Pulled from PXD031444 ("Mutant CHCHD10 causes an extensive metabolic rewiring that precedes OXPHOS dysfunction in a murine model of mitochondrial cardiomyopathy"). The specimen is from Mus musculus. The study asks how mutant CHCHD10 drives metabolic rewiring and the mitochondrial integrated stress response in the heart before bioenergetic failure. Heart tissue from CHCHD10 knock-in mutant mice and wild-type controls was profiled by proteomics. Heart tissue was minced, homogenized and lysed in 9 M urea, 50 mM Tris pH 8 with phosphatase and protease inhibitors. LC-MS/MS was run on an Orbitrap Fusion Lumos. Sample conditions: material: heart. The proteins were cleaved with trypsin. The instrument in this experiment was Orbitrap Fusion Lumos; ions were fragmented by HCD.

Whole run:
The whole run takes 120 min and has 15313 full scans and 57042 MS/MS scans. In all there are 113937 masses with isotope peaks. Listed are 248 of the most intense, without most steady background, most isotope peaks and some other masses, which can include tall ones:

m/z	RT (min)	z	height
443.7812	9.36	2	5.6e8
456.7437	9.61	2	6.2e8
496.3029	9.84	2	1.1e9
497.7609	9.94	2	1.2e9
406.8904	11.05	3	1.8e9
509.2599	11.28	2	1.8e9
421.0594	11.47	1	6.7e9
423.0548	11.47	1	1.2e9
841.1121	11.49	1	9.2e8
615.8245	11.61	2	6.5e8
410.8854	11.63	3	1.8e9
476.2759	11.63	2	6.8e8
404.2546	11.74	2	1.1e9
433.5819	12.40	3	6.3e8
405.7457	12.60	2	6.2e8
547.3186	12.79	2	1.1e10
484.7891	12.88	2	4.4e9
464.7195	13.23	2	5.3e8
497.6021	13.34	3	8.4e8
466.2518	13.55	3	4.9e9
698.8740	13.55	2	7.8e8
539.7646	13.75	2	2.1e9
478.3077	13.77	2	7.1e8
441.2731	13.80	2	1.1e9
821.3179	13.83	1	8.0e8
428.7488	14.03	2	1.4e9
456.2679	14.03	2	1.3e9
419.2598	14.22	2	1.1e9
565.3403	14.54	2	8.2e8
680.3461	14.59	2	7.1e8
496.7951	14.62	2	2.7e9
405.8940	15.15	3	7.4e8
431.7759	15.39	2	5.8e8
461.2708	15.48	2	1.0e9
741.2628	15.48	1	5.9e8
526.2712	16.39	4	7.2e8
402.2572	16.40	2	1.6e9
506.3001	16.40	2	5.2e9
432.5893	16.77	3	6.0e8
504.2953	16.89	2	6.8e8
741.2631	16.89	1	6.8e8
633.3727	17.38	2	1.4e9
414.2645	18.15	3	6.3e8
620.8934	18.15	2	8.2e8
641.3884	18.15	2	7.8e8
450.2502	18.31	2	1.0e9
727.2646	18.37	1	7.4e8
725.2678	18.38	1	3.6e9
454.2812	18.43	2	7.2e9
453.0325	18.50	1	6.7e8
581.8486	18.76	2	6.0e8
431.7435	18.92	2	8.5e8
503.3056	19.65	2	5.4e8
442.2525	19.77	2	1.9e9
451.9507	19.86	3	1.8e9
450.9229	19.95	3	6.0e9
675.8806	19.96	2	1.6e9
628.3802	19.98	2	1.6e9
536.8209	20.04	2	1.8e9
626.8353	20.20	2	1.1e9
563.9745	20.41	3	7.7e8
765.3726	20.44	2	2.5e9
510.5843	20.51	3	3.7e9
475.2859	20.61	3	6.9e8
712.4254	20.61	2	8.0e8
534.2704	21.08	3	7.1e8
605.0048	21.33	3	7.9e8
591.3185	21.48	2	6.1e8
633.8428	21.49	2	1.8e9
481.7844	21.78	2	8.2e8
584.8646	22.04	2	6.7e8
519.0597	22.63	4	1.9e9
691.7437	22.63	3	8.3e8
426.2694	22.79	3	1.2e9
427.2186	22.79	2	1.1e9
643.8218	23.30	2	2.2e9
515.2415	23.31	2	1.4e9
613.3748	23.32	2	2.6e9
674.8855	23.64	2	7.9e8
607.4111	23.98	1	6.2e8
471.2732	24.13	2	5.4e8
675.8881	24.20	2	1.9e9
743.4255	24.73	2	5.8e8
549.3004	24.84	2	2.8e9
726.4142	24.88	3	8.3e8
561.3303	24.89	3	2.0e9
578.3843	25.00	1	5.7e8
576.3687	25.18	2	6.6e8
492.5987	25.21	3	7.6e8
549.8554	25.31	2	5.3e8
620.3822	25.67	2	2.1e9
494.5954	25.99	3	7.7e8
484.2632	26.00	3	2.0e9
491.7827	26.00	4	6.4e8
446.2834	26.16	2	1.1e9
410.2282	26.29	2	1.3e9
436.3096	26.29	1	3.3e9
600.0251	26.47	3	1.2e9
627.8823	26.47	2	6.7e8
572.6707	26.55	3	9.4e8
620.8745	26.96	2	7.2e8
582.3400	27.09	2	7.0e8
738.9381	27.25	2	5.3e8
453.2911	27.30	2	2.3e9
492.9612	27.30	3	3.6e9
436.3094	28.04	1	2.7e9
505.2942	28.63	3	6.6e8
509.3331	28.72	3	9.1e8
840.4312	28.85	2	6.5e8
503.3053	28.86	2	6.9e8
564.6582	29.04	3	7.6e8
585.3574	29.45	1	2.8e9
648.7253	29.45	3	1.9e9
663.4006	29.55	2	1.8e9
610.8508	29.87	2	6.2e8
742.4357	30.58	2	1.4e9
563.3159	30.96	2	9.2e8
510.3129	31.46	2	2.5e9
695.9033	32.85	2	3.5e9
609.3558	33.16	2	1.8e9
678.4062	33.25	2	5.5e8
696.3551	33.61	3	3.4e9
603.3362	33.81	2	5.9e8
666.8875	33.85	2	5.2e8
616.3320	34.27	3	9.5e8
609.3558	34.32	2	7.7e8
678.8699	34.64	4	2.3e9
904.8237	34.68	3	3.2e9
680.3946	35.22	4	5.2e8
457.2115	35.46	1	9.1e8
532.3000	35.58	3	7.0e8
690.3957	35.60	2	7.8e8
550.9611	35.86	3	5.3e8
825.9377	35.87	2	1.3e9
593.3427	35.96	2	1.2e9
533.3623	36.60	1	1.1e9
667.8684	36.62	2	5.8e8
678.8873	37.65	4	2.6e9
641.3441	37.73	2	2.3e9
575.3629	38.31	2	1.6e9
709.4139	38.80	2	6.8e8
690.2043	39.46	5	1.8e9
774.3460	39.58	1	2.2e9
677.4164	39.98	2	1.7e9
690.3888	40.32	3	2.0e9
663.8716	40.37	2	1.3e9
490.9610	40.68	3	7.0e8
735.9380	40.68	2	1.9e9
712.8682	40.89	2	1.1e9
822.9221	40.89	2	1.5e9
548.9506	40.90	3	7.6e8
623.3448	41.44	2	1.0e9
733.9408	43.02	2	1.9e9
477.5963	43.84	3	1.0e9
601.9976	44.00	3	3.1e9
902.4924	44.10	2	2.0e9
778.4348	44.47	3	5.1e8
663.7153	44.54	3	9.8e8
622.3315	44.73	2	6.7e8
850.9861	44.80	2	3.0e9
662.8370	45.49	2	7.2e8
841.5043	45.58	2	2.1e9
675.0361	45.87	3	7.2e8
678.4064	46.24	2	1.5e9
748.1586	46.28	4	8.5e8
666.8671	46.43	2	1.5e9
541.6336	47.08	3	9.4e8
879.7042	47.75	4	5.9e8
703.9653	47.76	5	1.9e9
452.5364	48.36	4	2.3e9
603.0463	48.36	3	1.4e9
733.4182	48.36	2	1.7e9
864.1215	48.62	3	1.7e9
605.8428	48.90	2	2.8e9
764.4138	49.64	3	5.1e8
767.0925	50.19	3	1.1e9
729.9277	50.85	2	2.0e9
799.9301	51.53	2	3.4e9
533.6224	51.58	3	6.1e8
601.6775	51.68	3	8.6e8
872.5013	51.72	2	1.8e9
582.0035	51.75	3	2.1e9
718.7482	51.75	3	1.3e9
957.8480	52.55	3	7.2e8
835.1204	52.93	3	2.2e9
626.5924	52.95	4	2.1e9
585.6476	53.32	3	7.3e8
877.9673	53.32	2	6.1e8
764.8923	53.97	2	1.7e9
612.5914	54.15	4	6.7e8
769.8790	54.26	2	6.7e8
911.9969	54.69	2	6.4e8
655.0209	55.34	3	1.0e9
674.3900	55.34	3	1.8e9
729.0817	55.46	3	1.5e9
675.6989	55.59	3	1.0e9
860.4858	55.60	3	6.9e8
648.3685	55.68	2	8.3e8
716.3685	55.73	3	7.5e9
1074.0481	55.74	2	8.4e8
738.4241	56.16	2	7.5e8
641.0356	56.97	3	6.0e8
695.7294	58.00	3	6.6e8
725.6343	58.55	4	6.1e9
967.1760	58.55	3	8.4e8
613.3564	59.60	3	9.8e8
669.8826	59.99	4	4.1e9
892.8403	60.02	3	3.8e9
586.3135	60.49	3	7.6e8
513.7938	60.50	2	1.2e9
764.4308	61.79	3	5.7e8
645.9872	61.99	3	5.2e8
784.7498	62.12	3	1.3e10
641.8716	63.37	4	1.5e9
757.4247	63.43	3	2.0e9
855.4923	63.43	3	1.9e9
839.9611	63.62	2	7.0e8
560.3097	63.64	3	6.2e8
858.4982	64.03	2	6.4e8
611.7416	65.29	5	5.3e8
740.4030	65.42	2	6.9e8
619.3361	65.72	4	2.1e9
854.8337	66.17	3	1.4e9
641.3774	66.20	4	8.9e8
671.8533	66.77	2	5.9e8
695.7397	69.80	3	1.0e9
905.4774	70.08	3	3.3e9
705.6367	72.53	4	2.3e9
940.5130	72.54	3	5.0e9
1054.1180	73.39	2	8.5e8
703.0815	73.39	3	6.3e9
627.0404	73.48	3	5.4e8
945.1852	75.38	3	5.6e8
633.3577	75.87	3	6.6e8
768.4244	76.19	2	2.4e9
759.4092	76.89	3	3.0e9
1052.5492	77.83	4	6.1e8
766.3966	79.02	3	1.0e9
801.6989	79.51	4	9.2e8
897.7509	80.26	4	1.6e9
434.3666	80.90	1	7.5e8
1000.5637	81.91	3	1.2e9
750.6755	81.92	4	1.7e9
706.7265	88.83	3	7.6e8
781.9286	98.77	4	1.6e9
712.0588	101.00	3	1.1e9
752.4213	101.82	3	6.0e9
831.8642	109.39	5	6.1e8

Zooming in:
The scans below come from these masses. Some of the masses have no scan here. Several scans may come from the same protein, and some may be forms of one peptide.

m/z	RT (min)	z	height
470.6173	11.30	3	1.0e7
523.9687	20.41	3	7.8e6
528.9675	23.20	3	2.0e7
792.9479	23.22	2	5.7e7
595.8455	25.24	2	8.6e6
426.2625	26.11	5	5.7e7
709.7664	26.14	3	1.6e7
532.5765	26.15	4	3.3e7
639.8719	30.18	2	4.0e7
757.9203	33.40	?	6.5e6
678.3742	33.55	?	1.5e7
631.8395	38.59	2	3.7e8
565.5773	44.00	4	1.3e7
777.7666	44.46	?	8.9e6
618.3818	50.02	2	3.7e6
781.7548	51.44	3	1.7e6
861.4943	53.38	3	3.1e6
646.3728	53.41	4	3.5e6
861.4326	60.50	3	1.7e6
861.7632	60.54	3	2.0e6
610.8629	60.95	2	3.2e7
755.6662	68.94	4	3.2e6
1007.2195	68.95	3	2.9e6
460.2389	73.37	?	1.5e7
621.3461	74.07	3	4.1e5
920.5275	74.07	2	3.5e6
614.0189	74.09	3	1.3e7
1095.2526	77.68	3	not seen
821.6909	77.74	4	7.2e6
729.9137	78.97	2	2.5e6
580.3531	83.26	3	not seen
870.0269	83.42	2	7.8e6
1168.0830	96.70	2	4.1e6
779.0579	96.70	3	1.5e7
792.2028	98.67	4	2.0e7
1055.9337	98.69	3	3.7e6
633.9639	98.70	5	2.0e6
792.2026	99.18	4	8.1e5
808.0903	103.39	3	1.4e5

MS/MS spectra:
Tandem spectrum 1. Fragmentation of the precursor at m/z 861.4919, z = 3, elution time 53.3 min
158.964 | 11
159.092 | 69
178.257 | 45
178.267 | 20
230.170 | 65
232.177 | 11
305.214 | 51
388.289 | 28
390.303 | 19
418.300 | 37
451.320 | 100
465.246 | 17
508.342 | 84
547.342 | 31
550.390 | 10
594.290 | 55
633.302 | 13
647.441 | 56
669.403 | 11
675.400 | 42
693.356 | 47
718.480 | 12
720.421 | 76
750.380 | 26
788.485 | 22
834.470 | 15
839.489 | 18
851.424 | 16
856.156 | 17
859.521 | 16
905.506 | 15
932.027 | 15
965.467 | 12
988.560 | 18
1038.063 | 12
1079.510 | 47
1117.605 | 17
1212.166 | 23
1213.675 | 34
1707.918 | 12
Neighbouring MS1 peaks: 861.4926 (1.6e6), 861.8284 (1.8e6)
Identified fragments: y1 = 451.320, y2 = 508.342, y4 = 720.421, y5 = 834.470, y6 = 905.506, y7²⁺ = 669.403, b1 = 418.300, b2 = 547.342, b3 = 675.400, b4 = 788.485, b5 = 859.521, b6 = 988.560, b7 = 1117.605, b9²⁺ = 839.489, b11²⁺ = 932.027, b13²⁺ = 1038.063, a1 = 390.303, whole tag = 305.214
Call: [+304.2071]-LEQIAEEQK[+304.2071]ANPDGK[+304.2071]
Estimated confidence: 99%

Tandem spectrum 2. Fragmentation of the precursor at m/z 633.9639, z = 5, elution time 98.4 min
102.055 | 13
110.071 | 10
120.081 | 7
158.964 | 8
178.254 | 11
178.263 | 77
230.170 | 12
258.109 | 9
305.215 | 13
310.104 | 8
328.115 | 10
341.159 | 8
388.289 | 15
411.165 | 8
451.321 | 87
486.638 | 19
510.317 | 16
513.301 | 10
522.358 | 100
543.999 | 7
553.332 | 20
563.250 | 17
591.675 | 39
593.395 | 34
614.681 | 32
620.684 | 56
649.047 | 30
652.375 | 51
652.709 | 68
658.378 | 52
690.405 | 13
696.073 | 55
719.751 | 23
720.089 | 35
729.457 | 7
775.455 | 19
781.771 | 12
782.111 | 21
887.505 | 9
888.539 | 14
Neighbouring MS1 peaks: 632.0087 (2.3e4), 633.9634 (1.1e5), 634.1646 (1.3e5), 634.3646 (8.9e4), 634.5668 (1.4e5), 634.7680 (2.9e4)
Identified fragments: y1 = 451.321, y2 = 522.358, y3 = 593.395, b4 = 775.455, b5 = 888.539, b6²⁺ = 513.301, b7²⁺ = 729.457, b7³⁺ = 486.638, b8³⁺ = 510.317, b9³⁺ = 553.332, b10³⁺ = 591.675, b11³⁺ = 620.684, b12³⁺ = 658.378, b13³⁺ = 696.073, b14³⁺ = 719.751, b16³⁺ = 781.771, AAD internal = 258.109, E immonium = 102.055, H immonium = 110.071, whole tag = 305.215, b14³⁺ iso1 = 720.089, b16³⁺ iso1 = 782.111
Call: [+304.2071]-VLEELHK[+304.2071]AEDSLLAADETAAK[+304.2071]
Estimated confidence: 99%

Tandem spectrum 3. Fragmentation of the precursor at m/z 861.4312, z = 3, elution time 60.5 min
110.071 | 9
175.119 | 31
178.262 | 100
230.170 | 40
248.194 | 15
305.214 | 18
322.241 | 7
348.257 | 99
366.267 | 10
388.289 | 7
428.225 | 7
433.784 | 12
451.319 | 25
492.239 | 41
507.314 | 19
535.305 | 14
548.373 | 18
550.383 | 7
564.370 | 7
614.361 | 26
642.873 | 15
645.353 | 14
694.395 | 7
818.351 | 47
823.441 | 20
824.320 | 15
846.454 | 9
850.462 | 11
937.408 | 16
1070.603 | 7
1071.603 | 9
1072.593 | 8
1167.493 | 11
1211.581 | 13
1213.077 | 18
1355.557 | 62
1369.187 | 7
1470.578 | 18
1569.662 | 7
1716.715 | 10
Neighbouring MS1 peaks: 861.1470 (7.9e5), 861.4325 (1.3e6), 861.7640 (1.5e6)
Identified fragments: y1 = 175.119, y4 = 492.239, y7 = 824.320, y8 = 937.408, y10 = 1167.493, y12 = 1355.557, y13 = 1470.578, y14 = 1569.662, y15 = 1716.715, b2²⁺ = 433.784, b3²⁺ = 507.314, b5²⁺ = 614.361, b6²⁺ = 642.873, b9²⁺ = 823.441, whole tag = 305.214
Call: [+304.2071]-K[+304.2071]EFVDGMTELGC[+57.0215]DSTER
Estimated confidence: 99%

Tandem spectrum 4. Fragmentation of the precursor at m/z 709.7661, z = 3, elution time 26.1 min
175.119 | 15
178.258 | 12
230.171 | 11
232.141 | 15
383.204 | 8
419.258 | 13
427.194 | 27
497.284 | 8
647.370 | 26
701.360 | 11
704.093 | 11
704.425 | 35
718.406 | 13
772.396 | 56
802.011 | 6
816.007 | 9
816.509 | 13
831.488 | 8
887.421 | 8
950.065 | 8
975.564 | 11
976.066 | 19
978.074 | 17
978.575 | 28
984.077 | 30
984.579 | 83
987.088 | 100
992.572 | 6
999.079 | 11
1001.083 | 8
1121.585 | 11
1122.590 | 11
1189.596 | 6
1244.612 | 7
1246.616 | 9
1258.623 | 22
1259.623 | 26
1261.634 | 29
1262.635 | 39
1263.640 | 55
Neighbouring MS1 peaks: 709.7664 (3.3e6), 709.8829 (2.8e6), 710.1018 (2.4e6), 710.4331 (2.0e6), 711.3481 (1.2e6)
Identified fragments: y1 = 175.119, y5 = 497.284, y10 = 1121.585, b8²⁺ = 816.007, y4-NH3 = 383.204, p-NH3³⁺ = 704.093, b8²⁺ iso1 = 816.509, y10 iso1 = 1122.590
Call: [+304.2071]-K[+304.2071]LRPLYNHPAGPR
Estimated confidence: 90%

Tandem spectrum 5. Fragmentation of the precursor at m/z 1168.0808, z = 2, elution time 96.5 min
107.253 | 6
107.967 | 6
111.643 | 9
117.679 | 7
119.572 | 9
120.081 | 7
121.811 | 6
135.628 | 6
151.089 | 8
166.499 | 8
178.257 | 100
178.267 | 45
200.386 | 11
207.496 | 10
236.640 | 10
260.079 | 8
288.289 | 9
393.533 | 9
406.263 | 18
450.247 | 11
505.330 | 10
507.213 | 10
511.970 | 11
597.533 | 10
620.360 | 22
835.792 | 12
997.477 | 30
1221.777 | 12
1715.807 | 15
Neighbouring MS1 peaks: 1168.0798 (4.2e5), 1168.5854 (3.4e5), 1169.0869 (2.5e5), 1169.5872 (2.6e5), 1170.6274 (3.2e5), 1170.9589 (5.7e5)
Identified fragments: y3 = 450.247, y8 = 997.477, y15 = 1715.807, b1 = 406.263, b2 = 505.330, b3 = 620.360, F immonium = 120.081
Call: [+304.2071]-TVDLSGQAFDEAFAEFQR
Estimated confidence: 90%

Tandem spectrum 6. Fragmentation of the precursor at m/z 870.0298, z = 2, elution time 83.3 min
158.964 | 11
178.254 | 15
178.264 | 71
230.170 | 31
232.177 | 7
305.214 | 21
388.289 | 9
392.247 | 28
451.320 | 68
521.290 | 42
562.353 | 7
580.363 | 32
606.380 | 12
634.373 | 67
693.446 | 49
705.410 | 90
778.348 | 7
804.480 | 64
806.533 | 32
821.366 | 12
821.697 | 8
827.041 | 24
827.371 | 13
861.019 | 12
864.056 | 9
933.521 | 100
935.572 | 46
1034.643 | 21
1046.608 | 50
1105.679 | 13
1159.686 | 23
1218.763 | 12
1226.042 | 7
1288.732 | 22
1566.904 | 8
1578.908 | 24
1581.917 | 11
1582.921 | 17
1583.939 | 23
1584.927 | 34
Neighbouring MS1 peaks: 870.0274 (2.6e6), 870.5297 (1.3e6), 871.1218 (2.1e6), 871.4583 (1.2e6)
Identified fragments: y1 = 451.320, y2 = 580.363, y3 = 693.446, y4 = 806.533, y5 = 935.572, y6 = 1034.643, y7 = 1105.679, y8 = 1218.763, b1 = 392.247, b2 = 521.290, b3 = 634.373, b4 = 705.410, b5 = 804.480, b6 = 933.521, b7 = 1046.608, b8 = 1159.686, b9 = 1288.732, y2-H2O = 562.353, a3 = 606.380, p-H2O²⁺ = 861.019, whole tag = 305.214
Call: [+304.2071]-SELAVEILEK[+304.2071]
Estimated confidence: 99%

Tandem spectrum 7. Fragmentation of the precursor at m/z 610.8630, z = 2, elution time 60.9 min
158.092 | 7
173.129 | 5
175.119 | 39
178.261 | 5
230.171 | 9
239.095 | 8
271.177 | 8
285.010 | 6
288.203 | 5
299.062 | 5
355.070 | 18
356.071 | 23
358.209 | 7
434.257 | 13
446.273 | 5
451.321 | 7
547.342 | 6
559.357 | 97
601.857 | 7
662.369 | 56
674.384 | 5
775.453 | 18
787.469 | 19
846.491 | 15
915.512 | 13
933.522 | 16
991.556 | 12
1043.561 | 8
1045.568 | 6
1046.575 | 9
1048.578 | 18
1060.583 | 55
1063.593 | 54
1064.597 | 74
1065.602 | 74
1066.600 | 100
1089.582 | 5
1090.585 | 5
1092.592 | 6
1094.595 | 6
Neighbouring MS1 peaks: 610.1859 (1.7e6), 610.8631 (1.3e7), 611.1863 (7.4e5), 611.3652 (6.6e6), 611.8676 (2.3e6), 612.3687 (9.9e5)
Identified fragments: y1 = 175.119, y2 = 288.203, y4 = 446.273, y5 = 559.357, y6 = 674.384, y7 = 787.469, b1 = 434.257, b2 = 547.342, b3 = 662.369, b4 = 775.453, b5 = 846.491, b6 = 933.522, y1-NH3 = 158.092, y2-NH3 = 271.177, y3-NH3 = 358.209, b6-H2O = 915.512, p-H2O²⁺ = 601.857
Call: [+304.2071]-ELDLASLR
Estimated confidence: 99%

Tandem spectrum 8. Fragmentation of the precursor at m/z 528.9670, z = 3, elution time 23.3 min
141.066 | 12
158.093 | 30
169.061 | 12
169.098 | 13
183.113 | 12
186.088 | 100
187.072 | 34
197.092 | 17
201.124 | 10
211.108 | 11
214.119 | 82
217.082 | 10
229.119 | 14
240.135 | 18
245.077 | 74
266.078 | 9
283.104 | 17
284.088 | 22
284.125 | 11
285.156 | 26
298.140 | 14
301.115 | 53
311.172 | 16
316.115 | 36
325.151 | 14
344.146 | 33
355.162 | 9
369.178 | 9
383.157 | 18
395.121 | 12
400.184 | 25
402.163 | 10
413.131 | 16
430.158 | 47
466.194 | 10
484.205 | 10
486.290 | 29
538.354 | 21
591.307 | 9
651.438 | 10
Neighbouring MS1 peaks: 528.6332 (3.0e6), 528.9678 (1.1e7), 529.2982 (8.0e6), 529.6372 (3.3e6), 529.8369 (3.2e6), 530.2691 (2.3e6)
Identified fragments: y2 = 538.354, y3 = 651.438, b3 = 591.307
Call: [+304.2071]-DGNNTQLSK[+304.2071]
Estimated confidence: 90%

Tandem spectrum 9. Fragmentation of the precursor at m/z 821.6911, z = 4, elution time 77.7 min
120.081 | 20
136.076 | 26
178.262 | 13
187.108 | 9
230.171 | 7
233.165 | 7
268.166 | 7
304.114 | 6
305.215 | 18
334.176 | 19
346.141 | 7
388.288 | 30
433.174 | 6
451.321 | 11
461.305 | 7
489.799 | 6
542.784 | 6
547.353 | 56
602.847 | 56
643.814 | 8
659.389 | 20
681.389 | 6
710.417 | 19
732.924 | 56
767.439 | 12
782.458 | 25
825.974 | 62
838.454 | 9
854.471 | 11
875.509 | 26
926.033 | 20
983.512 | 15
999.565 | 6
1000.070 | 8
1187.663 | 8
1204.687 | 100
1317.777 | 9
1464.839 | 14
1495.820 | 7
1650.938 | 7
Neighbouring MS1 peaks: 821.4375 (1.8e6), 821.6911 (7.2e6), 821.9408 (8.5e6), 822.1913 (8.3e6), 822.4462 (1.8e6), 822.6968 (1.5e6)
Identified fragments: y1 = 451.321, y5²⁺ = 489.799, y7 = 1204.687, y7²⁺ = 602.847, y8 = 1317.777, y8²⁺ = 659.389, y9 = 1464.839, y9²⁺ = 732.924, y10²⁺ = 782.458, y11 = 1650.938, y11²⁺ = 825.974, y12²⁺ = 875.509, y13²⁺ = 926.033, y14²⁺ = 999.565, b2 = 547.353, b3 = 710.417, b4 = 767.439, b5 = 854.471, b6 = 983.512, b7²⁺ = 542.784, b9²⁺ = 643.814, y7-NH3 = 1187.663, VS internal = 187.108, TSD internal = 304.114, SVF internal = 334.176, F immonium = 120.081, Y immonium = 136.076, whole tag = 305.215, y14²⁺ iso1 = 1000.070
Call: NK[+304.2071]YGSETSDFTVSVFIPEEELRK[+304.2071]
Estimated confidence: 98%

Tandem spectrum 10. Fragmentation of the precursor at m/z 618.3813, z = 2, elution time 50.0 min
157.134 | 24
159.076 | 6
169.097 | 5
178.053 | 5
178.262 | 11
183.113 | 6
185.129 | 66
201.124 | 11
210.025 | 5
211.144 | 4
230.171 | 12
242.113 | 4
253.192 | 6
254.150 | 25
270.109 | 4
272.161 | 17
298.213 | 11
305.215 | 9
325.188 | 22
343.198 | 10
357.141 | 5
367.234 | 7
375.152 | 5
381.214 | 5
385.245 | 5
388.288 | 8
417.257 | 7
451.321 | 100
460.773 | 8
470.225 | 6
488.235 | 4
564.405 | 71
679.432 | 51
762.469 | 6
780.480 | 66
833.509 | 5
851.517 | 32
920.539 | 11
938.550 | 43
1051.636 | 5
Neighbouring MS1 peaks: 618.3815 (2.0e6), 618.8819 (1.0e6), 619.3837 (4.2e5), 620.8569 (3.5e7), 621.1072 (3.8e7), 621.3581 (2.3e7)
Identified fragments: y1 = 451.321, y2 = 564.405, y3 = 679.432, y4 = 780.480, y5 = 851.517, y6 = 938.550, y7 = 1051.636, b2 = 185.129, b3 = 298.213, b4 = 385.245, y4-H2O = 762.469, y5-H2O = 833.509, y5-H2O²⁺ = 417.257, y6-H2O = 920.539, y6-H2O²⁺ = 460.773, b4-H2O = 367.234, a2 = 157.134, SA internal = 159.076, LS-H2O internal = 183.113, LS internal = 201.124, ALS-H2O internal = 254.150, ALS internal = 272.161, ALSA internal = 343.198, SATD internal = 375.152, whole tag = 305.215
Call: IALSATDLK[+304.2071]
Estimated confidence: 99%

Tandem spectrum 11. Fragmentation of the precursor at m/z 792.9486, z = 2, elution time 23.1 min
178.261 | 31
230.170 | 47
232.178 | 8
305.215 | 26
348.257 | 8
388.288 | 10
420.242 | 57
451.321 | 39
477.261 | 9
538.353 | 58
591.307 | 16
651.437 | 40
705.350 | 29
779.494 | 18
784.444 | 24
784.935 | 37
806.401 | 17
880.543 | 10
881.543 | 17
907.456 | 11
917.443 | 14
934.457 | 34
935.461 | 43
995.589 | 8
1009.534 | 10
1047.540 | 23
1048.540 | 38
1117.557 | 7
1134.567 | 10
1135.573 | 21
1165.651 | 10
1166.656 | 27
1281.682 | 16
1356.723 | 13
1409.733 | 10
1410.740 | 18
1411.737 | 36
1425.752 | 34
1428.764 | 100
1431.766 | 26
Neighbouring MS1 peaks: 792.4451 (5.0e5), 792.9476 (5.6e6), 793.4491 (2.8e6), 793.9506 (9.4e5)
The same neutral mass as scan 8, in a different charge state and at about the same time. Recurring here: that scan's b3, y2 and y3.
Identified fragments: y1 = 451.321, y2 = 538.353, y3 = 651.437, y4 = 779.494, y5 = 880.543, y8 = 1165.651, b1 = 420.242, b2 = 477.261, b3 = 591.307, b4 = 705.350, b5 = 806.401, b6 = 934.457, b7 = 1047.540, b8 = 1134.567, whole tag = 305.215
Call: [+304.2071]-DGNNTQLSK[+304.2071]
Estimated confidence: 99%

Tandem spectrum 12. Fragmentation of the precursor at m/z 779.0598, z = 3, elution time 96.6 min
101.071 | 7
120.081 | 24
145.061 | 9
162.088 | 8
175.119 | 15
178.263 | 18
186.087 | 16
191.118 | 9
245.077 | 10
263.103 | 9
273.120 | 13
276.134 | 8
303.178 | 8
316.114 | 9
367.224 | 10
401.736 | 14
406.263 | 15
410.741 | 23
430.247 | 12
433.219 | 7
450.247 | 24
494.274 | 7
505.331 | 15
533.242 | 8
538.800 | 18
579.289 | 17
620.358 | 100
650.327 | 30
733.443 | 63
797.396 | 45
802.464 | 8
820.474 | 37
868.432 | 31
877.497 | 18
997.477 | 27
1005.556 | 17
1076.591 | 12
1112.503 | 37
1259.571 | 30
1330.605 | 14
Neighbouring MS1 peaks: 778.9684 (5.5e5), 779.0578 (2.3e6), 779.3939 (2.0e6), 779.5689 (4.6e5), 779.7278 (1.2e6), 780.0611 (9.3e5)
Same neutral mass as scan 5, at another charge and at about the same time. The peaks in common include scan 5's b1, b2, b3, y3 and y8.
Identified fragments: y1 = 175.119, y2 = 303.178, y3 = 450.247, y4 = 579.289, y5 = 650.327, y6 = 797.396, y7 = 868.432, y8 = 997.477, y9 = 1112.503, y10 = 1259.571, y11 = 1330.605, b1 = 406.263, b2 = 505.331, b3 = 620.358, b4 = 733.443, b5 = 820.474, b6 = 877.497, b7 = 1005.556, b8 = 1076.591, y3-NH3 = 433.219, b5-H2O = 802.464, SG internal = 145.061, GQ internal = 186.087, DE internal = 245.077, FD internal = 263.103, SGQ internal = 273.120, FQ internal = 276.134, DEA internal = 316.114, Q immonium = 101.071, F immonium = 120.081
Call: [+304.2071]-TVDLSGQAFDEAFAEFQR
Estimated confidence: 99%

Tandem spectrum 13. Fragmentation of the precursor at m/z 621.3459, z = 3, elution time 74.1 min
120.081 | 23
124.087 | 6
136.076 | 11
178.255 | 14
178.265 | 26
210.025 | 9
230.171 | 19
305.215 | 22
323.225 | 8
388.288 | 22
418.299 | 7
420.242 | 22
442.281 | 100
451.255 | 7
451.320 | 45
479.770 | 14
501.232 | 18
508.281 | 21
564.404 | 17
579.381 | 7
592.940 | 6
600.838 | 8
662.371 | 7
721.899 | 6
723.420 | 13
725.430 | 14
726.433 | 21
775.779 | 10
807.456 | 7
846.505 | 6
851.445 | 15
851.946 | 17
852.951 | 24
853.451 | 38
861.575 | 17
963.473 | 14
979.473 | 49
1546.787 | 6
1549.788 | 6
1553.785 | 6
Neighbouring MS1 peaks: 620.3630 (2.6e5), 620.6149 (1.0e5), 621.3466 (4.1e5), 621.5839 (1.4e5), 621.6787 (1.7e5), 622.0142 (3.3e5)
Identified fragments: y1 = 451.320, y2 = 564.404, y5 = 861.575, y8²⁺ = 600.838, y10²⁺ = 721.899, b1 = 420.242, b3 = 662.371, whole tag = 305.215
Call: [+304.2071]-DIEAMDPSILK[+304.2071] + a sodium ion in place of a proton (+21.982 Da) (site open)
Estimated confidence: 90%

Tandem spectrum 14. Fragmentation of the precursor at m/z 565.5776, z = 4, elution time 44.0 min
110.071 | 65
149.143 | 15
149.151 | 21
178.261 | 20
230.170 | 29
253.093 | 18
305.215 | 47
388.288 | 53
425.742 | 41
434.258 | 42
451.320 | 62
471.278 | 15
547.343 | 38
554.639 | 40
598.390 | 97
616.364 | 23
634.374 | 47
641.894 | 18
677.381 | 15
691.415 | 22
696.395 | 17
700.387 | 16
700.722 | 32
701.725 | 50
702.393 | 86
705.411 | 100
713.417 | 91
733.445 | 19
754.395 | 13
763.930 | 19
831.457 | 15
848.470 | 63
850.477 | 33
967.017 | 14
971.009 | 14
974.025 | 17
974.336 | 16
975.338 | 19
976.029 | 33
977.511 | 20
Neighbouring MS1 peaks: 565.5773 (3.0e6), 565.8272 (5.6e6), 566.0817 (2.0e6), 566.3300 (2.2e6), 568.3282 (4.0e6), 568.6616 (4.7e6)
Identified fragments: y1 = 451.320, y2 = 598.390, y3 = 713.417, y4 = 850.477, y4²⁺ = 425.742, y5²⁺ = 641.894, y6³⁺ = 471.278, y7²⁺ = 763.930, b1 = 434.258, b2 = 547.343, b3 = 634.374, b4 = 733.445, b5 = 848.470, b6 = 977.511, b7²⁺ = 705.411, b9²⁺ = 831.457, b9³⁺ = 554.639, y3-NH3 = 696.395, b3-H2O = 616.364, HD internal = 253.093, DEK[+304.2071] internal = 677.381, H immonium = 110.071, whole tag = 305.215
Call: [+304.2071]-EISVDEK[+304.2071]HDFK[+304.2071]
Estimated confidence: 99%

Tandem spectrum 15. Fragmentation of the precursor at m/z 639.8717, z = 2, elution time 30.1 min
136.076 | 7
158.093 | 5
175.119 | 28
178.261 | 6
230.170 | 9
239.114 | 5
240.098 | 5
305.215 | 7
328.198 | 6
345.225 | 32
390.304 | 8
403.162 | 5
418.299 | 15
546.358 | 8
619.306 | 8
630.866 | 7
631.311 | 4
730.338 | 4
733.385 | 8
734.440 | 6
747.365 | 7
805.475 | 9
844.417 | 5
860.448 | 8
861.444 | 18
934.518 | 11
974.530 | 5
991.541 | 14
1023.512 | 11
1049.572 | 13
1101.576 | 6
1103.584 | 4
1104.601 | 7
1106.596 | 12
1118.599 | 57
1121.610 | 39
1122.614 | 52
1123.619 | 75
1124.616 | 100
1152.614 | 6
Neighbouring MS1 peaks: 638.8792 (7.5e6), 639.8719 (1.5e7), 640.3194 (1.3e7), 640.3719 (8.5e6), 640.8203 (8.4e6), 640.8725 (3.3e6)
Identified fragments: y1 = 175.119, y3 = 345.225, y7 = 733.385, y8 = 861.444, b1 = 418.299, b2 = 546.358, b4 = 734.440, b5 = 805.475, b6 = 934.518, b7 = 991.541, y1-NH3 = 158.093, y3-NH3 = 328.198, y8-NH3 = 844.417, a1 = 390.304, p-H2O²⁺ = 630.866, whole tag = 305.215
Call: [+304.2071]-IQSTAEGIR
Estimated confidence: 99%

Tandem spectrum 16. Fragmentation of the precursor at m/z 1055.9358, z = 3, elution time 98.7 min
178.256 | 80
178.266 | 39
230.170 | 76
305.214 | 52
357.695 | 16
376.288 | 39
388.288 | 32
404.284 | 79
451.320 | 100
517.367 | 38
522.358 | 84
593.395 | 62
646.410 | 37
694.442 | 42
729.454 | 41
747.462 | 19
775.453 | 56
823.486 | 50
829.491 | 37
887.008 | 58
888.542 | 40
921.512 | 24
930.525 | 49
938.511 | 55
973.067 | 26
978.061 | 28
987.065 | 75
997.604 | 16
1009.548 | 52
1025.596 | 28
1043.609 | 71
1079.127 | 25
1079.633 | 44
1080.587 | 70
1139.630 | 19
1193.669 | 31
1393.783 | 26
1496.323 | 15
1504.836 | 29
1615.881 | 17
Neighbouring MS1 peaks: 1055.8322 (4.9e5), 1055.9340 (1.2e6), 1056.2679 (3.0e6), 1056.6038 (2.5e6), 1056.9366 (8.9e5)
The same neutral mass as scan 2, in a different charge state and at about the same time. The peaks in common include scan 2's b4, b5, b7²⁺, y1, y2 and y3.
Identified fragments: y1 = 451.320, y2 = 522.358, y3 = 593.395, y4 = 694.442, y5 = 823.486, y6 = 938.511, y7 = 1009.548, y8 = 1080.587, y9 = 1193.669, y11 = 1393.783, y16²⁺ = 1139.630, b1 = 404.284, b2 = 517.367, b3 = 646.410, b4 = 775.453, b5 = 888.542, b6 = 1025.596, b7²⁺ = 729.454, b9²⁺ = 829.491, b10²⁺ = 887.008, b11²⁺ = 930.525, b12²⁺ = 987.065, b13²⁺ = 1043.609, b14²⁺ = 1079.127, b11-H2O²⁺ = 921.512, b12-H2O²⁺ = 978.061, a1 = 376.288, a4 = 747.462, a6 = 997.604, whole tag = 305.214, b14²⁺ iso1 = 1079.633
Call: [+304.2071]-VLEELHK[+304.2071]AEDSLLAADETAAK[+304.2071]
Estimated confidence: 99%

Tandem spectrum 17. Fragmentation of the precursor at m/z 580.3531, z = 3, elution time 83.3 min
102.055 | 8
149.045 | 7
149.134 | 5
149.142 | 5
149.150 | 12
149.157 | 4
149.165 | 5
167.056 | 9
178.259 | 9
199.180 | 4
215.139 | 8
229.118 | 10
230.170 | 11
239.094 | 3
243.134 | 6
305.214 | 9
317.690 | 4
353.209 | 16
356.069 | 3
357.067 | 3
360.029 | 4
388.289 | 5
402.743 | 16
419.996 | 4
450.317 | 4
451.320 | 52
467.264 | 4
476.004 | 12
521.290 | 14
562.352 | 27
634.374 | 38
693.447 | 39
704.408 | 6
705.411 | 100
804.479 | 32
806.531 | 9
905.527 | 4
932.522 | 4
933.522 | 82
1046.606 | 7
Same neutral mass as scan 6, in a different charge state and at about the same time. Recurring here: that scan's b3, b4, b5, b6, b7, y1, y3 and y4.
Identified fragments: y1 = 451.320, y3 = 693.447, y4 = 806.531, b2 = 521.290, b3 = 634.374, b4 = 705.411, b5 = 804.479, b6 = 933.522, b7 = 1046.606, y2-H2O = 562.352, a6 = 905.527, EL-CO internal = 215.139, VE internal = 229.118, EL internal = 243.134, E immonium = 102.055, whole tag = 305.214
Call: [+304.2071]-SELAVEILEK[+304.2071]
Estimated confidence: 99%

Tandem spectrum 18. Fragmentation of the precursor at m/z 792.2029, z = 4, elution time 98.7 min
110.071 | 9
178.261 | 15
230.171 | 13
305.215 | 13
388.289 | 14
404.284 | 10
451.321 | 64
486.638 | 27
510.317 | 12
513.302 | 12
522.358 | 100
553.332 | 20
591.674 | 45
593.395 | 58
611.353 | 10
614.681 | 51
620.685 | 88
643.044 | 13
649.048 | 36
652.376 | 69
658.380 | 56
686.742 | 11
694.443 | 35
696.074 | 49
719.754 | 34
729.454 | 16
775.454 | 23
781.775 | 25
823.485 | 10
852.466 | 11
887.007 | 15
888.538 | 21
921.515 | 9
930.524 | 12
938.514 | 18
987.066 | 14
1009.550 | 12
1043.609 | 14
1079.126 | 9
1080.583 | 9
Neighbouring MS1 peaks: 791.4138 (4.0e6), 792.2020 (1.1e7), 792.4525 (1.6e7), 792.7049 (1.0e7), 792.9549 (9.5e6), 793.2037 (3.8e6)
Same neutral mass as scan 2, in a different charge state and at about the same time. The peaks in common include that scan's b11³⁺, b12³⁺, b13³⁺, b14³⁺, b16³⁺, y1, y2 and y3.
Identified fragments: y1 = 451.321, y2 = 522.358, y3 = 593.395, y4 = 694.443, y5 = 823.485, y6 = 938.514, y7 = 1009.550, y8 = 1080.583, y20³⁺ = 921.515, b1 = 404.284, b4 = 775.454, b5 = 888.538, b6²⁺ = 513.302, b7²⁺ = 729.454, b7³⁺ = 486.638, b8³⁺ = 510.317, b9³⁺ = 553.332, b10²⁺ = 887.007, b10³⁺ = 591.674, b11²⁺ = 930.524, b11³⁺ = 620.685, b12²⁺ = 987.066, b12³⁺ = 658.380, b13²⁺ = 1043.609, b13³⁺ = 696.074, b14²⁺ = 1079.126, b14³⁺ = 719.754, b16³⁺ = 781.775, H immonium = 110.071, whole tag = 305.215
Call: [+304.2071]-VLEELHK[+304.2071]AEDSLLAADETAAK[+304.2071]
Estimated confidence: 99%

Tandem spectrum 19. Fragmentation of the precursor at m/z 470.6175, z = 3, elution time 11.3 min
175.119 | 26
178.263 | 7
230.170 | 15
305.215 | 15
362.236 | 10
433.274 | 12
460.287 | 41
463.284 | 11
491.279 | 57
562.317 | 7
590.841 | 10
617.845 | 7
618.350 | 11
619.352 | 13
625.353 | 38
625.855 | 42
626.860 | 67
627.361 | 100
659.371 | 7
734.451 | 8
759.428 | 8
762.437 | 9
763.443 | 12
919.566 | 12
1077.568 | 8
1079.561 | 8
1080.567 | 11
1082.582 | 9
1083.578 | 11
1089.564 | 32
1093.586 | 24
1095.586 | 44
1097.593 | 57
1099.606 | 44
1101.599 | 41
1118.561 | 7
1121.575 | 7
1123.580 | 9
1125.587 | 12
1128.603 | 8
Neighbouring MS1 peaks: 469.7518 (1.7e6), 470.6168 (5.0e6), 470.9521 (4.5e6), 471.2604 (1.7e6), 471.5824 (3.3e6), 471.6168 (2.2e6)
Identified fragments: y1 = 175.119, y6 = 919.566, y6²⁺ = 460.287, b1 = 362.236, b2 = 491.279, b4 = 659.371, y4-NH3 = 734.451, a2 = 463.284, whole tag = 305.215
Call: [+304.2071]-GEPASGK[+304.2071]R
Estimated confidence: 99%

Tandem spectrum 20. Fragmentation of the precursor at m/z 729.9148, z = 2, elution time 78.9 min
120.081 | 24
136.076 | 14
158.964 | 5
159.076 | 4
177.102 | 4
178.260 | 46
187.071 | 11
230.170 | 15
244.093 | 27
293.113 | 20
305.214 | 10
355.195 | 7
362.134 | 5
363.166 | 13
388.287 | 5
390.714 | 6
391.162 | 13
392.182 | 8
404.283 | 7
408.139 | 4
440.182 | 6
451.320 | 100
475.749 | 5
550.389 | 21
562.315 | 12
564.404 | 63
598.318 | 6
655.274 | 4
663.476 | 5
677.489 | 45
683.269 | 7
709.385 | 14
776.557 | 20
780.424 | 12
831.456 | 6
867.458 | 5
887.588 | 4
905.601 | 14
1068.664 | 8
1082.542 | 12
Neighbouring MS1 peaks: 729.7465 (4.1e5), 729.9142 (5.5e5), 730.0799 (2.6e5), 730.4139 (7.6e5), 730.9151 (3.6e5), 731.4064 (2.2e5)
Identified fragments: y1 = 451.320, y2 = 564.404, y3 = 677.489, y4 = 776.557, y5 = 905.601, y6 = 1068.664, b2 = 187.071, b3 = 244.093, b4 = 391.162, b6 = 683.269, y5-H2O = 887.588, a2 = 159.076, a4 = 363.166, a6 = 655.274, YE internal = 293.113, YEV internal = 392.182, FYE internal = 440.182, F immonium = 120.081, Y immonium = 136.076, whole tag = 305.214
Call: DAGFYEVILK[+304.2071]
Estimated confidence: 99%

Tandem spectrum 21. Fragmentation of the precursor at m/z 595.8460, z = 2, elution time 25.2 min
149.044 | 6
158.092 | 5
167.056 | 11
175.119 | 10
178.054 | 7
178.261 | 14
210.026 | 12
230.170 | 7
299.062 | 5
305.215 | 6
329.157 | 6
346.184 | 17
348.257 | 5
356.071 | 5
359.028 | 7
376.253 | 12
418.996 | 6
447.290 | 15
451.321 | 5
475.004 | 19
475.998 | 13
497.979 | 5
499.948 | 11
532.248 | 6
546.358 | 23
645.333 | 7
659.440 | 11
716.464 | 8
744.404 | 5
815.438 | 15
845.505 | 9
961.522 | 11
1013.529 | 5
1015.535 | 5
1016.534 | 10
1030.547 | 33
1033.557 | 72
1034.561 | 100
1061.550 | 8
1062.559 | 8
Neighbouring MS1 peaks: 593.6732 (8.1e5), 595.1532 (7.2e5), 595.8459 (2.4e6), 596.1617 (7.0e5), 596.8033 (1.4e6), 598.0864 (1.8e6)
Identified fragments: y1 = 175.119, y3 = 346.184, y5 = 532.248, y6 = 645.333, y7 = 744.404, y8 = 815.438, b1 = 376.253, b2 = 447.290, b3 = 546.358, b4 = 659.440, b5 = 716.464, b6 = 845.505, y1-NH3 = 158.092, y3-NH3 = 329.157, a1 = 348.257, whole tag = 305.215
Call: [+304.2071]-AAVLGENGR
Estimated confidence: 99%

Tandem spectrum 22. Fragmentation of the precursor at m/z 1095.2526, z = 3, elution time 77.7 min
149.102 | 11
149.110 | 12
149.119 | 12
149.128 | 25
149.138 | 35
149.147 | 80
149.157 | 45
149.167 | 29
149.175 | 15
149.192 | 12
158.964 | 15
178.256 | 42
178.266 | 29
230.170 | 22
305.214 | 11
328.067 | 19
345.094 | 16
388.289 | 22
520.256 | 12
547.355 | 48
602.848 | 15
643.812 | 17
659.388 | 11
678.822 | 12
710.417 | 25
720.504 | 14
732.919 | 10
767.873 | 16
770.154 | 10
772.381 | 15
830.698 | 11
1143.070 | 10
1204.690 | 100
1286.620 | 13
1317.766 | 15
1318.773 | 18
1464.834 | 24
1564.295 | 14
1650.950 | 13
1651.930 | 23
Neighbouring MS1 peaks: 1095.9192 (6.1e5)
Same neutral mass as scan 9, at another charge and at about the same time. Recurring here: that scan's b9²⁺, y7, y7²⁺, y8, y8²⁺, y9, y9²⁺ and y11.
Identified fragments: y3 = 720.504, y7 = 1204.690, y7²⁺ = 602.848, y8 = 1317.766, y8²⁺ = 659.388, y9 = 1464.834, y9²⁺ = 732.919, y11 = 1650.950, b2 = 547.355, b3 = 710.417, b9 = 1286.620, b9²⁺ = 643.812, b11²⁺ = 767.873, whole tag = 305.214, y8 iso1 = 1318.773
Call: NK[+304.2071]YGSETSDFTVSVFIPEEELRK[+304.2071]
Estimated confidence: 90%

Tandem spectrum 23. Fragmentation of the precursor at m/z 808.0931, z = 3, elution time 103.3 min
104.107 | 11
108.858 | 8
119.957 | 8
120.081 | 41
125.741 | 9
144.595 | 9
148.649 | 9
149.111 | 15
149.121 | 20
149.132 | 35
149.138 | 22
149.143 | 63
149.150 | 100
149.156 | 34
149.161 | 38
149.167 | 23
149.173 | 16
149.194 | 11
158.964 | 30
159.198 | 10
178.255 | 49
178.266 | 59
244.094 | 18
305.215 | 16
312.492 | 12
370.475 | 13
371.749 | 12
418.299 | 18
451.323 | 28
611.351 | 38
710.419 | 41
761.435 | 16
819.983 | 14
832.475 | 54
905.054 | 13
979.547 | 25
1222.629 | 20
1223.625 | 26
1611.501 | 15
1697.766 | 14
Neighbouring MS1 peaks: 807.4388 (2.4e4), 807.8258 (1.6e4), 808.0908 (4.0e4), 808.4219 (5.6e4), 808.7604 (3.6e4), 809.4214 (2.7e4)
Identified fragments: y1 = 451.323, y2 = 611.351, y3 = 710.419, b1 = 418.299, b4 = 761.435, b5 = 832.475, b6 = 979.547, b8 = 1222.629, F immonium = 120.081, whole tag = 305.215, b8 iso1 = 1223.625
Call: [+304.2071]-LVDEAFQDLM[+15.9949]TEVC[+57.0215]K[+304.2071]
Estimated confidence: 99%

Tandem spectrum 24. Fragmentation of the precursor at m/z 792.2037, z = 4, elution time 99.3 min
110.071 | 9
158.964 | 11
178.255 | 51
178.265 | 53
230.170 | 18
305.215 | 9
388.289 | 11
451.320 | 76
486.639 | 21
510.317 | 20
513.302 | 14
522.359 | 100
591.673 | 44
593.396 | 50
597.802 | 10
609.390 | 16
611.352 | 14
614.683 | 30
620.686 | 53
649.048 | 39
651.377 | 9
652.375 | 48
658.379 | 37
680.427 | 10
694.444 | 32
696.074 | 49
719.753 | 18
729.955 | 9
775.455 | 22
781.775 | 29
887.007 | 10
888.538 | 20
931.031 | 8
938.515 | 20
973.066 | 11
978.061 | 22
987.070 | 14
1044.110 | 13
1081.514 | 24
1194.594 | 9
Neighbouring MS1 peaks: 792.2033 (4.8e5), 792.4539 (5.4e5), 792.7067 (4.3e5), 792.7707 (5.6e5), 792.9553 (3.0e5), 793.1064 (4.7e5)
Same neutral mass as scan 16, in a different charge state. The peaks in common include scan 16's b5, b10²⁺, b12²⁺, y1, y2, y3, y4 and y6.
Identified fragments: y1 = 451.320, y2 = 522.359, y3 = 593.396, y4 = 694.444, y6 = 938.515, b4 = 775.455, b5 = 888.538, b6²⁺ = 513.302, b7³⁺ = 486.639, b8³⁺ = 510.317, b10²⁺ = 887.007, b10³⁺ = 591.673, b11³⁺ = 620.686, b12²⁺ = 987.070, b12³⁺ = 658.379, b13³⁺ = 696.074, b14³⁺ = 719.753, b16³⁺ = 781.775, b12-H2O²⁺ = 978.061, H immonium = 110.071, whole tag = 305.215
Call: [+304.2071]-VLEELHK[+304.2071]AEDSLLAADETAAK[+304.2071]
Estimated confidence: 99%

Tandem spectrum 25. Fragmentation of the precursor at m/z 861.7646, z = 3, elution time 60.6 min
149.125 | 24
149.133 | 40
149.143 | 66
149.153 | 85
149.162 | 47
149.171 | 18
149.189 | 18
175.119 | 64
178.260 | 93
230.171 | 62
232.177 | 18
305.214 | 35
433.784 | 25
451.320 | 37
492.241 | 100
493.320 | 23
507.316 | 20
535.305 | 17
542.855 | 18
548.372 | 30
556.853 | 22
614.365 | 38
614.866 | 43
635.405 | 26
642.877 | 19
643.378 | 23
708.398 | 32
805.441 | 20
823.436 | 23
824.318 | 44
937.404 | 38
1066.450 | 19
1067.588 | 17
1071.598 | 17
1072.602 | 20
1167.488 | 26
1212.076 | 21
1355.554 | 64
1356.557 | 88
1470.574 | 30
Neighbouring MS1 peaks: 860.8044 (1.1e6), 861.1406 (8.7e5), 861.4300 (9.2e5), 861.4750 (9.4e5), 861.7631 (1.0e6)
Identified fragments: y1 = 175.119, y4 = 492.241, y7 = 824.318, y8 = 937.404, y9 = 1066.450, y10 = 1167.488, y12 = 1355.554, y13 = 1470.574, b2²⁺ = 433.784, b3²⁺ = 507.316, b4²⁺ = 556.853, b5²⁺ = 614.365, b6²⁺ = 642.877, b7²⁺ = 708.398, b9²⁺ = 823.436, whole tag = 305.214, b5²⁺ iso1 = 614.866, b6²⁺ iso1 = 643.378, y12 iso1 = 1356.557
Call: [+304.2071]-K[+304.2071]EFVDGMTELGC[+57.0215]DSTER as its M+1 isotope
Estimated confidence: 99%

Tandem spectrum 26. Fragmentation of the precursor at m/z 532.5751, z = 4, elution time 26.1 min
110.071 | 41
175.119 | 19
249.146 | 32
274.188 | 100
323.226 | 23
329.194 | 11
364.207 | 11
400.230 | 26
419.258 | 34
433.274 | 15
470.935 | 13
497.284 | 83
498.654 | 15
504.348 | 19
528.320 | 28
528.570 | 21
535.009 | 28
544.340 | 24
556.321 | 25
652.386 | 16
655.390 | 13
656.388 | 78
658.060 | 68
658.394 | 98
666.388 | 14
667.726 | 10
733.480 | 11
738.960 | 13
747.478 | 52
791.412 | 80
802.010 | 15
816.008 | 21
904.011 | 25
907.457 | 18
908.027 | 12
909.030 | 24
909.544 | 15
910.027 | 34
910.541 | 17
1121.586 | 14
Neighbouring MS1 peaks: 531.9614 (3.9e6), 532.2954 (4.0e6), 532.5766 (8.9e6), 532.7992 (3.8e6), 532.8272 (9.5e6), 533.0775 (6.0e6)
Same neutral mass as scan 4, at another charge and at about the same time. The peaks in common include that scan's b8²⁺, y1, y5 and y10.
Identified fragments: y1 = 175.119, y3 = 329.194, y4 = 400.230, y5 = 497.284, y5²⁺ = 249.146, y10 = 1121.586, b7²⁺ = 747.478, b7³⁺ = 498.654, b8²⁺ = 816.008, b8³⁺ = 544.340, b7-NH3²⁺ = 738.960, p-NH3⁴⁺ = 528.320, H immonium = 110.071, p-NH3⁴⁺ iso1 = 528.570
Call: [+304.2071]-K[+304.2071]LRPLYNHPAGPR
Estimated confidence: 99%

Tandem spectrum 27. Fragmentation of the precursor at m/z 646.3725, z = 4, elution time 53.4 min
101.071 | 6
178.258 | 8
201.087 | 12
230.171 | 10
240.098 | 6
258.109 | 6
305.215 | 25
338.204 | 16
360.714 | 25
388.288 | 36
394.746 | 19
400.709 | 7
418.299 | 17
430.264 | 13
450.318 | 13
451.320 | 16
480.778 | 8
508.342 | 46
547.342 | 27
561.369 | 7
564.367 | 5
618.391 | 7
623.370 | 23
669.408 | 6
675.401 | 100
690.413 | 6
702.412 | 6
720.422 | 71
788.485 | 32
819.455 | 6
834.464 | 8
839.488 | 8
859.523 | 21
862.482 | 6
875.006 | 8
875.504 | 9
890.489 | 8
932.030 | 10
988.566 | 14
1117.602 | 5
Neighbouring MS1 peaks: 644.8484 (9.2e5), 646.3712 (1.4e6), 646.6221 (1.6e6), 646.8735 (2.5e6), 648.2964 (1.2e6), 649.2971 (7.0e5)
Same neutral mass as scan 1, in a different charge state and at about the same time. Shared peaks include scan 1's b7, b9²⁺, b11²⁺, y1, y2, y4, y5 and y7²⁺.
Identified fragments: y1 = 451.320, y2 = 508.342, y3 = 623.370, y4 = 720.422, y4²⁺ = 360.714, y5 = 834.464, y7²⁺ = 669.408, y10²⁺ = 862.482, b1 = 418.299, b2 = 547.342, b3 = 675.401, b4 = 788.485, b5 = 859.523, b6 = 988.566, b7 = 1117.602, b9²⁺ = 839.488, b10²⁺ = 875.006, b11²⁺ = 932.030, y4-H2O = 702.412, AE internal = 201.087, EQ-H2O internal = 240.098, EQ internal = 258.109, QK[+304.2071] internal = 561.369, K[+304.2071]AN internal = 618.391, EQK[+304.2071] internal = 690.413, EEQK[+304.2071] internal = 819.455, Q immonium = 101.071, whole tag = 305.215, b10²⁺ iso1 = 875.504
Call: [+304.2071]-LEQIAEEQK[+304.2071]ANPDGK[+304.2071]
Estimated confidence: 99%

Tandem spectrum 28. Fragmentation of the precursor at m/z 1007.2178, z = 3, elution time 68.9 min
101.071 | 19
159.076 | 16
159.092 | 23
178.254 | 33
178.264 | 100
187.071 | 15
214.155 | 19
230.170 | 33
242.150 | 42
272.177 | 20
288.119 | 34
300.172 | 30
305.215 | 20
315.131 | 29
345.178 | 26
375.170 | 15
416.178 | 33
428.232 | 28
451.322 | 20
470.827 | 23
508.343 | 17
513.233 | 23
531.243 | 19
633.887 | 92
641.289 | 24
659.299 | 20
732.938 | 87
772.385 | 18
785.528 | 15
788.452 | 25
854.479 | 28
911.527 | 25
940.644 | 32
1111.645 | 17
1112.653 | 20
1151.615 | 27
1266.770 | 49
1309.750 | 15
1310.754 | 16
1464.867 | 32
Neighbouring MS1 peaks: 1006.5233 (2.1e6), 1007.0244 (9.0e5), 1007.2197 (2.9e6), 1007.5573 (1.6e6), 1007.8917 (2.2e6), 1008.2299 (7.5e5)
Identified fragments: y1 = 451.322, y2 = 508.343, y3 = 940.644, y3²⁺ = 470.827, y6 = 1266.770, y6²⁺ = 633.887, y8 = 1464.867, y8²⁺ = 732.938, y10²⁺ = 854.479, b4 = 345.178, b6 = 531.243, b7 = 659.299, b8 = 772.385, y9-H2O²⁺ = 788.452, b6-H2O = 513.233, b7-H2O = 641.289, TG internal = 159.076, GE internal = 187.071, QI-CO internal = 214.155, QI internal = 242.150, IW-CO internal = 272.177, TGE internal = 288.119, IW internal = 300.172, GEQ internal = 315.131, TGEQ internal = 416.178, QIW internal = 428.232, Q immonium = 101.071, W immonium = 159.092, whole tag = 305.215
Call: SGVTGEQIWLQINEPTPNDK[+304.2071]GK[+304.2071]
Estimated confidence: 99%

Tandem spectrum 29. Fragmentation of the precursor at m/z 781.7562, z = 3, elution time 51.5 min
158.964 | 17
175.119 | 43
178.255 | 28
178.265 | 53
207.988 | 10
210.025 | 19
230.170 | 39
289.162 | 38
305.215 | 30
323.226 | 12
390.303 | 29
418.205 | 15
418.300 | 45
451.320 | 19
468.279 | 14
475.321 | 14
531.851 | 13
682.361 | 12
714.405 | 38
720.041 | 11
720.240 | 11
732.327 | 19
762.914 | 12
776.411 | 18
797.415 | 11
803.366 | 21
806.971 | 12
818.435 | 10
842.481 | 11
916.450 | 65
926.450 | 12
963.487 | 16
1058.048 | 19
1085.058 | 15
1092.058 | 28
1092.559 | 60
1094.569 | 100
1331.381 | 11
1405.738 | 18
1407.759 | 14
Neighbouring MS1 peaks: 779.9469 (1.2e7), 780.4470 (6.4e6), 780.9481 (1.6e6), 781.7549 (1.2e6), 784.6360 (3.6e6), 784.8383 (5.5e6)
Identified fragments: y1 = 175.119, y2 = 289.162, y3 = 418.205, y6 = 732.327, y7 = 803.366, y8 = 916.450, y14²⁺ = 963.487, b1 = 418.300, b2 = 475.321, b7²⁺ = 714.405, y13-NH3²⁺ = 926.450, a1 = 390.303, whole tag = 305.215
Call: [+304.2071]-IGFEEK[+304.2071]DIAANEENR
Estimated confidence: 99%

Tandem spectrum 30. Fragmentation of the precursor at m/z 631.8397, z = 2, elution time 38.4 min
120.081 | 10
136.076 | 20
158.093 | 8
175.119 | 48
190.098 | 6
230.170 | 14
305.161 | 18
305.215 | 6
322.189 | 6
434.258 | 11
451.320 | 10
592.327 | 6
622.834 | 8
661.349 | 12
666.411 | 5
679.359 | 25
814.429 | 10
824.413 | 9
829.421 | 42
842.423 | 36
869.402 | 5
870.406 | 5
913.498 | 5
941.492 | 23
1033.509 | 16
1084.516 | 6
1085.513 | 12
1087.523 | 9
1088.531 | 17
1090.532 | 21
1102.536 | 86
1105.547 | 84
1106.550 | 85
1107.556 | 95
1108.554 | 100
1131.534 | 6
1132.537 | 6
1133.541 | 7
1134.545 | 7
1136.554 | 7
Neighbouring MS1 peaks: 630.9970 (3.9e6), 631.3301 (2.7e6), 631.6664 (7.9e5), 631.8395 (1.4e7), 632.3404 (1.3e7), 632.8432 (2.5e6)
Identified fragments: y1 = 175.119, y2 = 322.189, y7 = 829.421, b1 = 434.258, b3 = 592.327, b4 = 679.359, b5 = 842.423, b6 = 941.492, y1-NH3 = 158.093, y2-NH3 = 305.161, b4-H2O = 661.349, b5-H2O = 824.413, a5 = 814.429, a6 = 913.498, p-H2O²⁺ = 622.834, F immonium = 120.081, Y immonium = 136.076, whole tag = 305.215
Call: [+304.2071]-EGTSYVFR
Estimated confidence: 99%

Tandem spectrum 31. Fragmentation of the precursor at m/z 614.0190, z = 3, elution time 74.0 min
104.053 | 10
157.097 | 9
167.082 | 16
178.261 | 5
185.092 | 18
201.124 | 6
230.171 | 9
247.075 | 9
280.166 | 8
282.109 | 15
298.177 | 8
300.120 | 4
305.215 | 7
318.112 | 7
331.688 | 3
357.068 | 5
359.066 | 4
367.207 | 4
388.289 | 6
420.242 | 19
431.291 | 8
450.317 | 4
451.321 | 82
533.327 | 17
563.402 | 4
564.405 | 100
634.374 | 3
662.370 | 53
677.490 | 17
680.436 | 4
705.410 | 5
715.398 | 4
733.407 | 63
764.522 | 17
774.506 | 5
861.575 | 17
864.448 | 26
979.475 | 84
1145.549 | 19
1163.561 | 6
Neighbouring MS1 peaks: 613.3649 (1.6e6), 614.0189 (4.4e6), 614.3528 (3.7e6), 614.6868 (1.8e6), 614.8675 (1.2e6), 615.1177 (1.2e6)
Relative to scan 13, the neutral mass is about 21.98 Da lighter. Recurring here: that scan's b1, b3, y1, y2 and y5.
Identified fragments: y1 = 451.321, y2 = 564.405, y3 = 677.490, y4 = 764.522, y5 = 861.575, y5²⁺ = 431.291, b1 = 420.242, b2 = 533.327, b3 = 662.370, b4 = 733.407, b5 = 864.448, b6 = 979.475, b8 = 1163.561, b4-H2O = 715.398, b8-H2O = 1145.549, a3 = 634.374, a4 = 705.410, PS-CO internal = 157.097, PS-H2O internal = 167.082, PS internal = 185.092, SI internal = 201.124, MD internal = 247.075, PSI-H2O internal = 280.166, DPS-H2O internal = 282.109, PSI internal = 298.177, DPS internal = 300.120, AMD internal = 318.112, M immonium = 104.053, whole tag = 305.215
Call: [+304.2071]-DIEAMDPSILK[+304.2071]
Estimated confidence: 99%

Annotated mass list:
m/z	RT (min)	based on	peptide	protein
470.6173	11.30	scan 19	[+304.2071]-GEPASGK[+304.2071]R	Nsf
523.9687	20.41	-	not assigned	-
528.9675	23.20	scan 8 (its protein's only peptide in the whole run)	[+304.2071]-DGNNTQLSK[+304.2071]	S100a11 (rests on one peptide)
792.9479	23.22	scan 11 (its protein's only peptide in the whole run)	[+304.2071]-DGNNTQLSK[+304.2071]	S100a11 (rests on one peptide)
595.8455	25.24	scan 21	[+304.2071]-AAVLGENGR	Raly
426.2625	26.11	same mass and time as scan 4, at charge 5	[+304.2071]-K[+304.2071]LRPLYNHPAGPR	Mpc2
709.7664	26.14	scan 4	[+304.2071]-K[+304.2071]LRPLYNHPAGPR	Mpc2
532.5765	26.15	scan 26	[+304.2071]-K[+304.2071]LRPLYNHPAGPR	Mpc2
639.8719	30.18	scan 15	[+304.2071]-IQSTAEGIR	Myom1
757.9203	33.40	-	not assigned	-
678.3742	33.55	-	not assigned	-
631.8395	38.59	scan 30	[+304.2071]-EGTSYVFR	Myom1
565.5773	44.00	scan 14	[+304.2071]-EISVDEK[+304.2071]HDFK[+304.2071]	Myom1
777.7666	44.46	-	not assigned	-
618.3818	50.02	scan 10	IALSATDLK[+304.2071]	Myom1
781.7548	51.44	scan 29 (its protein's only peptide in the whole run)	[+304.2071]-IGFEEK[+304.2071]DIAANEENR	Sh3bgrl (rests on one peptide)
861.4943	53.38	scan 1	[+304.2071]-LEQIAEEQK[+304.2071]ANPDGK[+304.2071]	Raly
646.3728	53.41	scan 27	[+304.2071]-LEQIAEEQK[+304.2071]ANPDGK[+304.2071]	Raly
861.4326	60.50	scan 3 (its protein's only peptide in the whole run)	[+304.2071]-K[+304.2071]EFVDGMTELGC[+57.0215]DSTER	Dcun1d2 (rests on one peptide)
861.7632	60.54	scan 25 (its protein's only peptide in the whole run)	[+304.2071]-K[+304.2071]EFVDGMTELGC[+57.0215]DSTER as its M+1 isotope	Dcun1d2 (rests on one peptide)
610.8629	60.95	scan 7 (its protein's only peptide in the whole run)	[+304.2071]-ELDLASLR	Rdh14 (rests on one peptide)
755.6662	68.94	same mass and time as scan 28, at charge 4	SGVTGEQIWLQINEPTPNDK[+304.2071]GK[+304.2071]	Myom1
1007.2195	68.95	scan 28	SGVTGEQIWLQINEPTPNDK[+304.2071]GK[+304.2071]	Myom1
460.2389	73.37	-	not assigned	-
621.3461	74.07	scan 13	[+304.2071]-DIEAMDPSILK[+304.2071] plus a sodium ion in place of a proton (+21.982 Da), site not determined	Nsf
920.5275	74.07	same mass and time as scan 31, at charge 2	[+304.2071]-DIEAMDPSILK[+304.2071]	Nsf
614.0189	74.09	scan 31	[+304.2071]-DIEAMDPSILK[+304.2071]	Nsf
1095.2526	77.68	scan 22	NK[+304.2071]YGSETSDFTVSVFIPEEELRK[+304.2071]	Myom1
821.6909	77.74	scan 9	NK[+304.2071]YGSETSDFTVSVFIPEEELRK[+304.2071]	Myom1
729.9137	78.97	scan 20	DAGFYEVILK[+304.2071]	Myom1
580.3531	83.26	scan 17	[+304.2071]-SELAVEILEK[+304.2071]	Myom1
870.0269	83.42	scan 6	[+304.2071]-SELAVEILEK[+304.2071]	Myom1
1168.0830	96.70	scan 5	[+304.2071]-TVDLSGQAFDEAFAEFQR	Myom1
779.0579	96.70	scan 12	[+304.2071]-TVDLSGQAFDEAFAEFQR	Myom1
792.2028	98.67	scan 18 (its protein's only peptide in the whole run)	[+304.2071]-VLEELHK[+304.2071]AEDSLLAADETAAK[+304.2071]	Tpm1 (rests on one peptide)
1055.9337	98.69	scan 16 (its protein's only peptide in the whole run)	[+304.2071]-VLEELHK[+304.2071]AEDSLLAADETAAK[+304.2071]	Tpm1 (rests on one peptide)
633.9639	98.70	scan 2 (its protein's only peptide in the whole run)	[+304.2071]-VLEELHK[+304.2071]AEDSLLAADETAAK[+304.2071]	Tpm1 (rests on one peptide)
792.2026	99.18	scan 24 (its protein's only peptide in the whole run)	[+304.2071]-VLEELHK[+304.2071]AEDSLLAADETAAK[+304.2071]	Tpm1 (rests on one peptide)
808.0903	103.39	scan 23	[+304.2071]-LVDEAFQDLM[+15.9949]TEVC[+57.0215]K[+304.2071]	Myom1

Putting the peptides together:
- Scans 1, 21 and 27: 2 peptides of RNA-binding protein Raly (Raly, Q64012). These scans cover residues 70-78 and 208-222 of its 312 residues.
- Scans 5, 6, 9, 10, 12, 14, 15, 17, 20, 22, 23, 28 and 30: 10 peptides of Myomesin-1 (Myom1, Q62234). These scans cover residues 1089-1096, 1230-1239, 1379-1389, 1404-1413, 1425-1439, 1441-1458, 1489-1510, 1525-1542 and 1632-1654 of its 1667 residues.
- Scans 13, 19 and 31: 2 peptides of Vesicle-fusing ATPase (Nsf, P46460). These scans cover residues 151-169 of its 744 residues.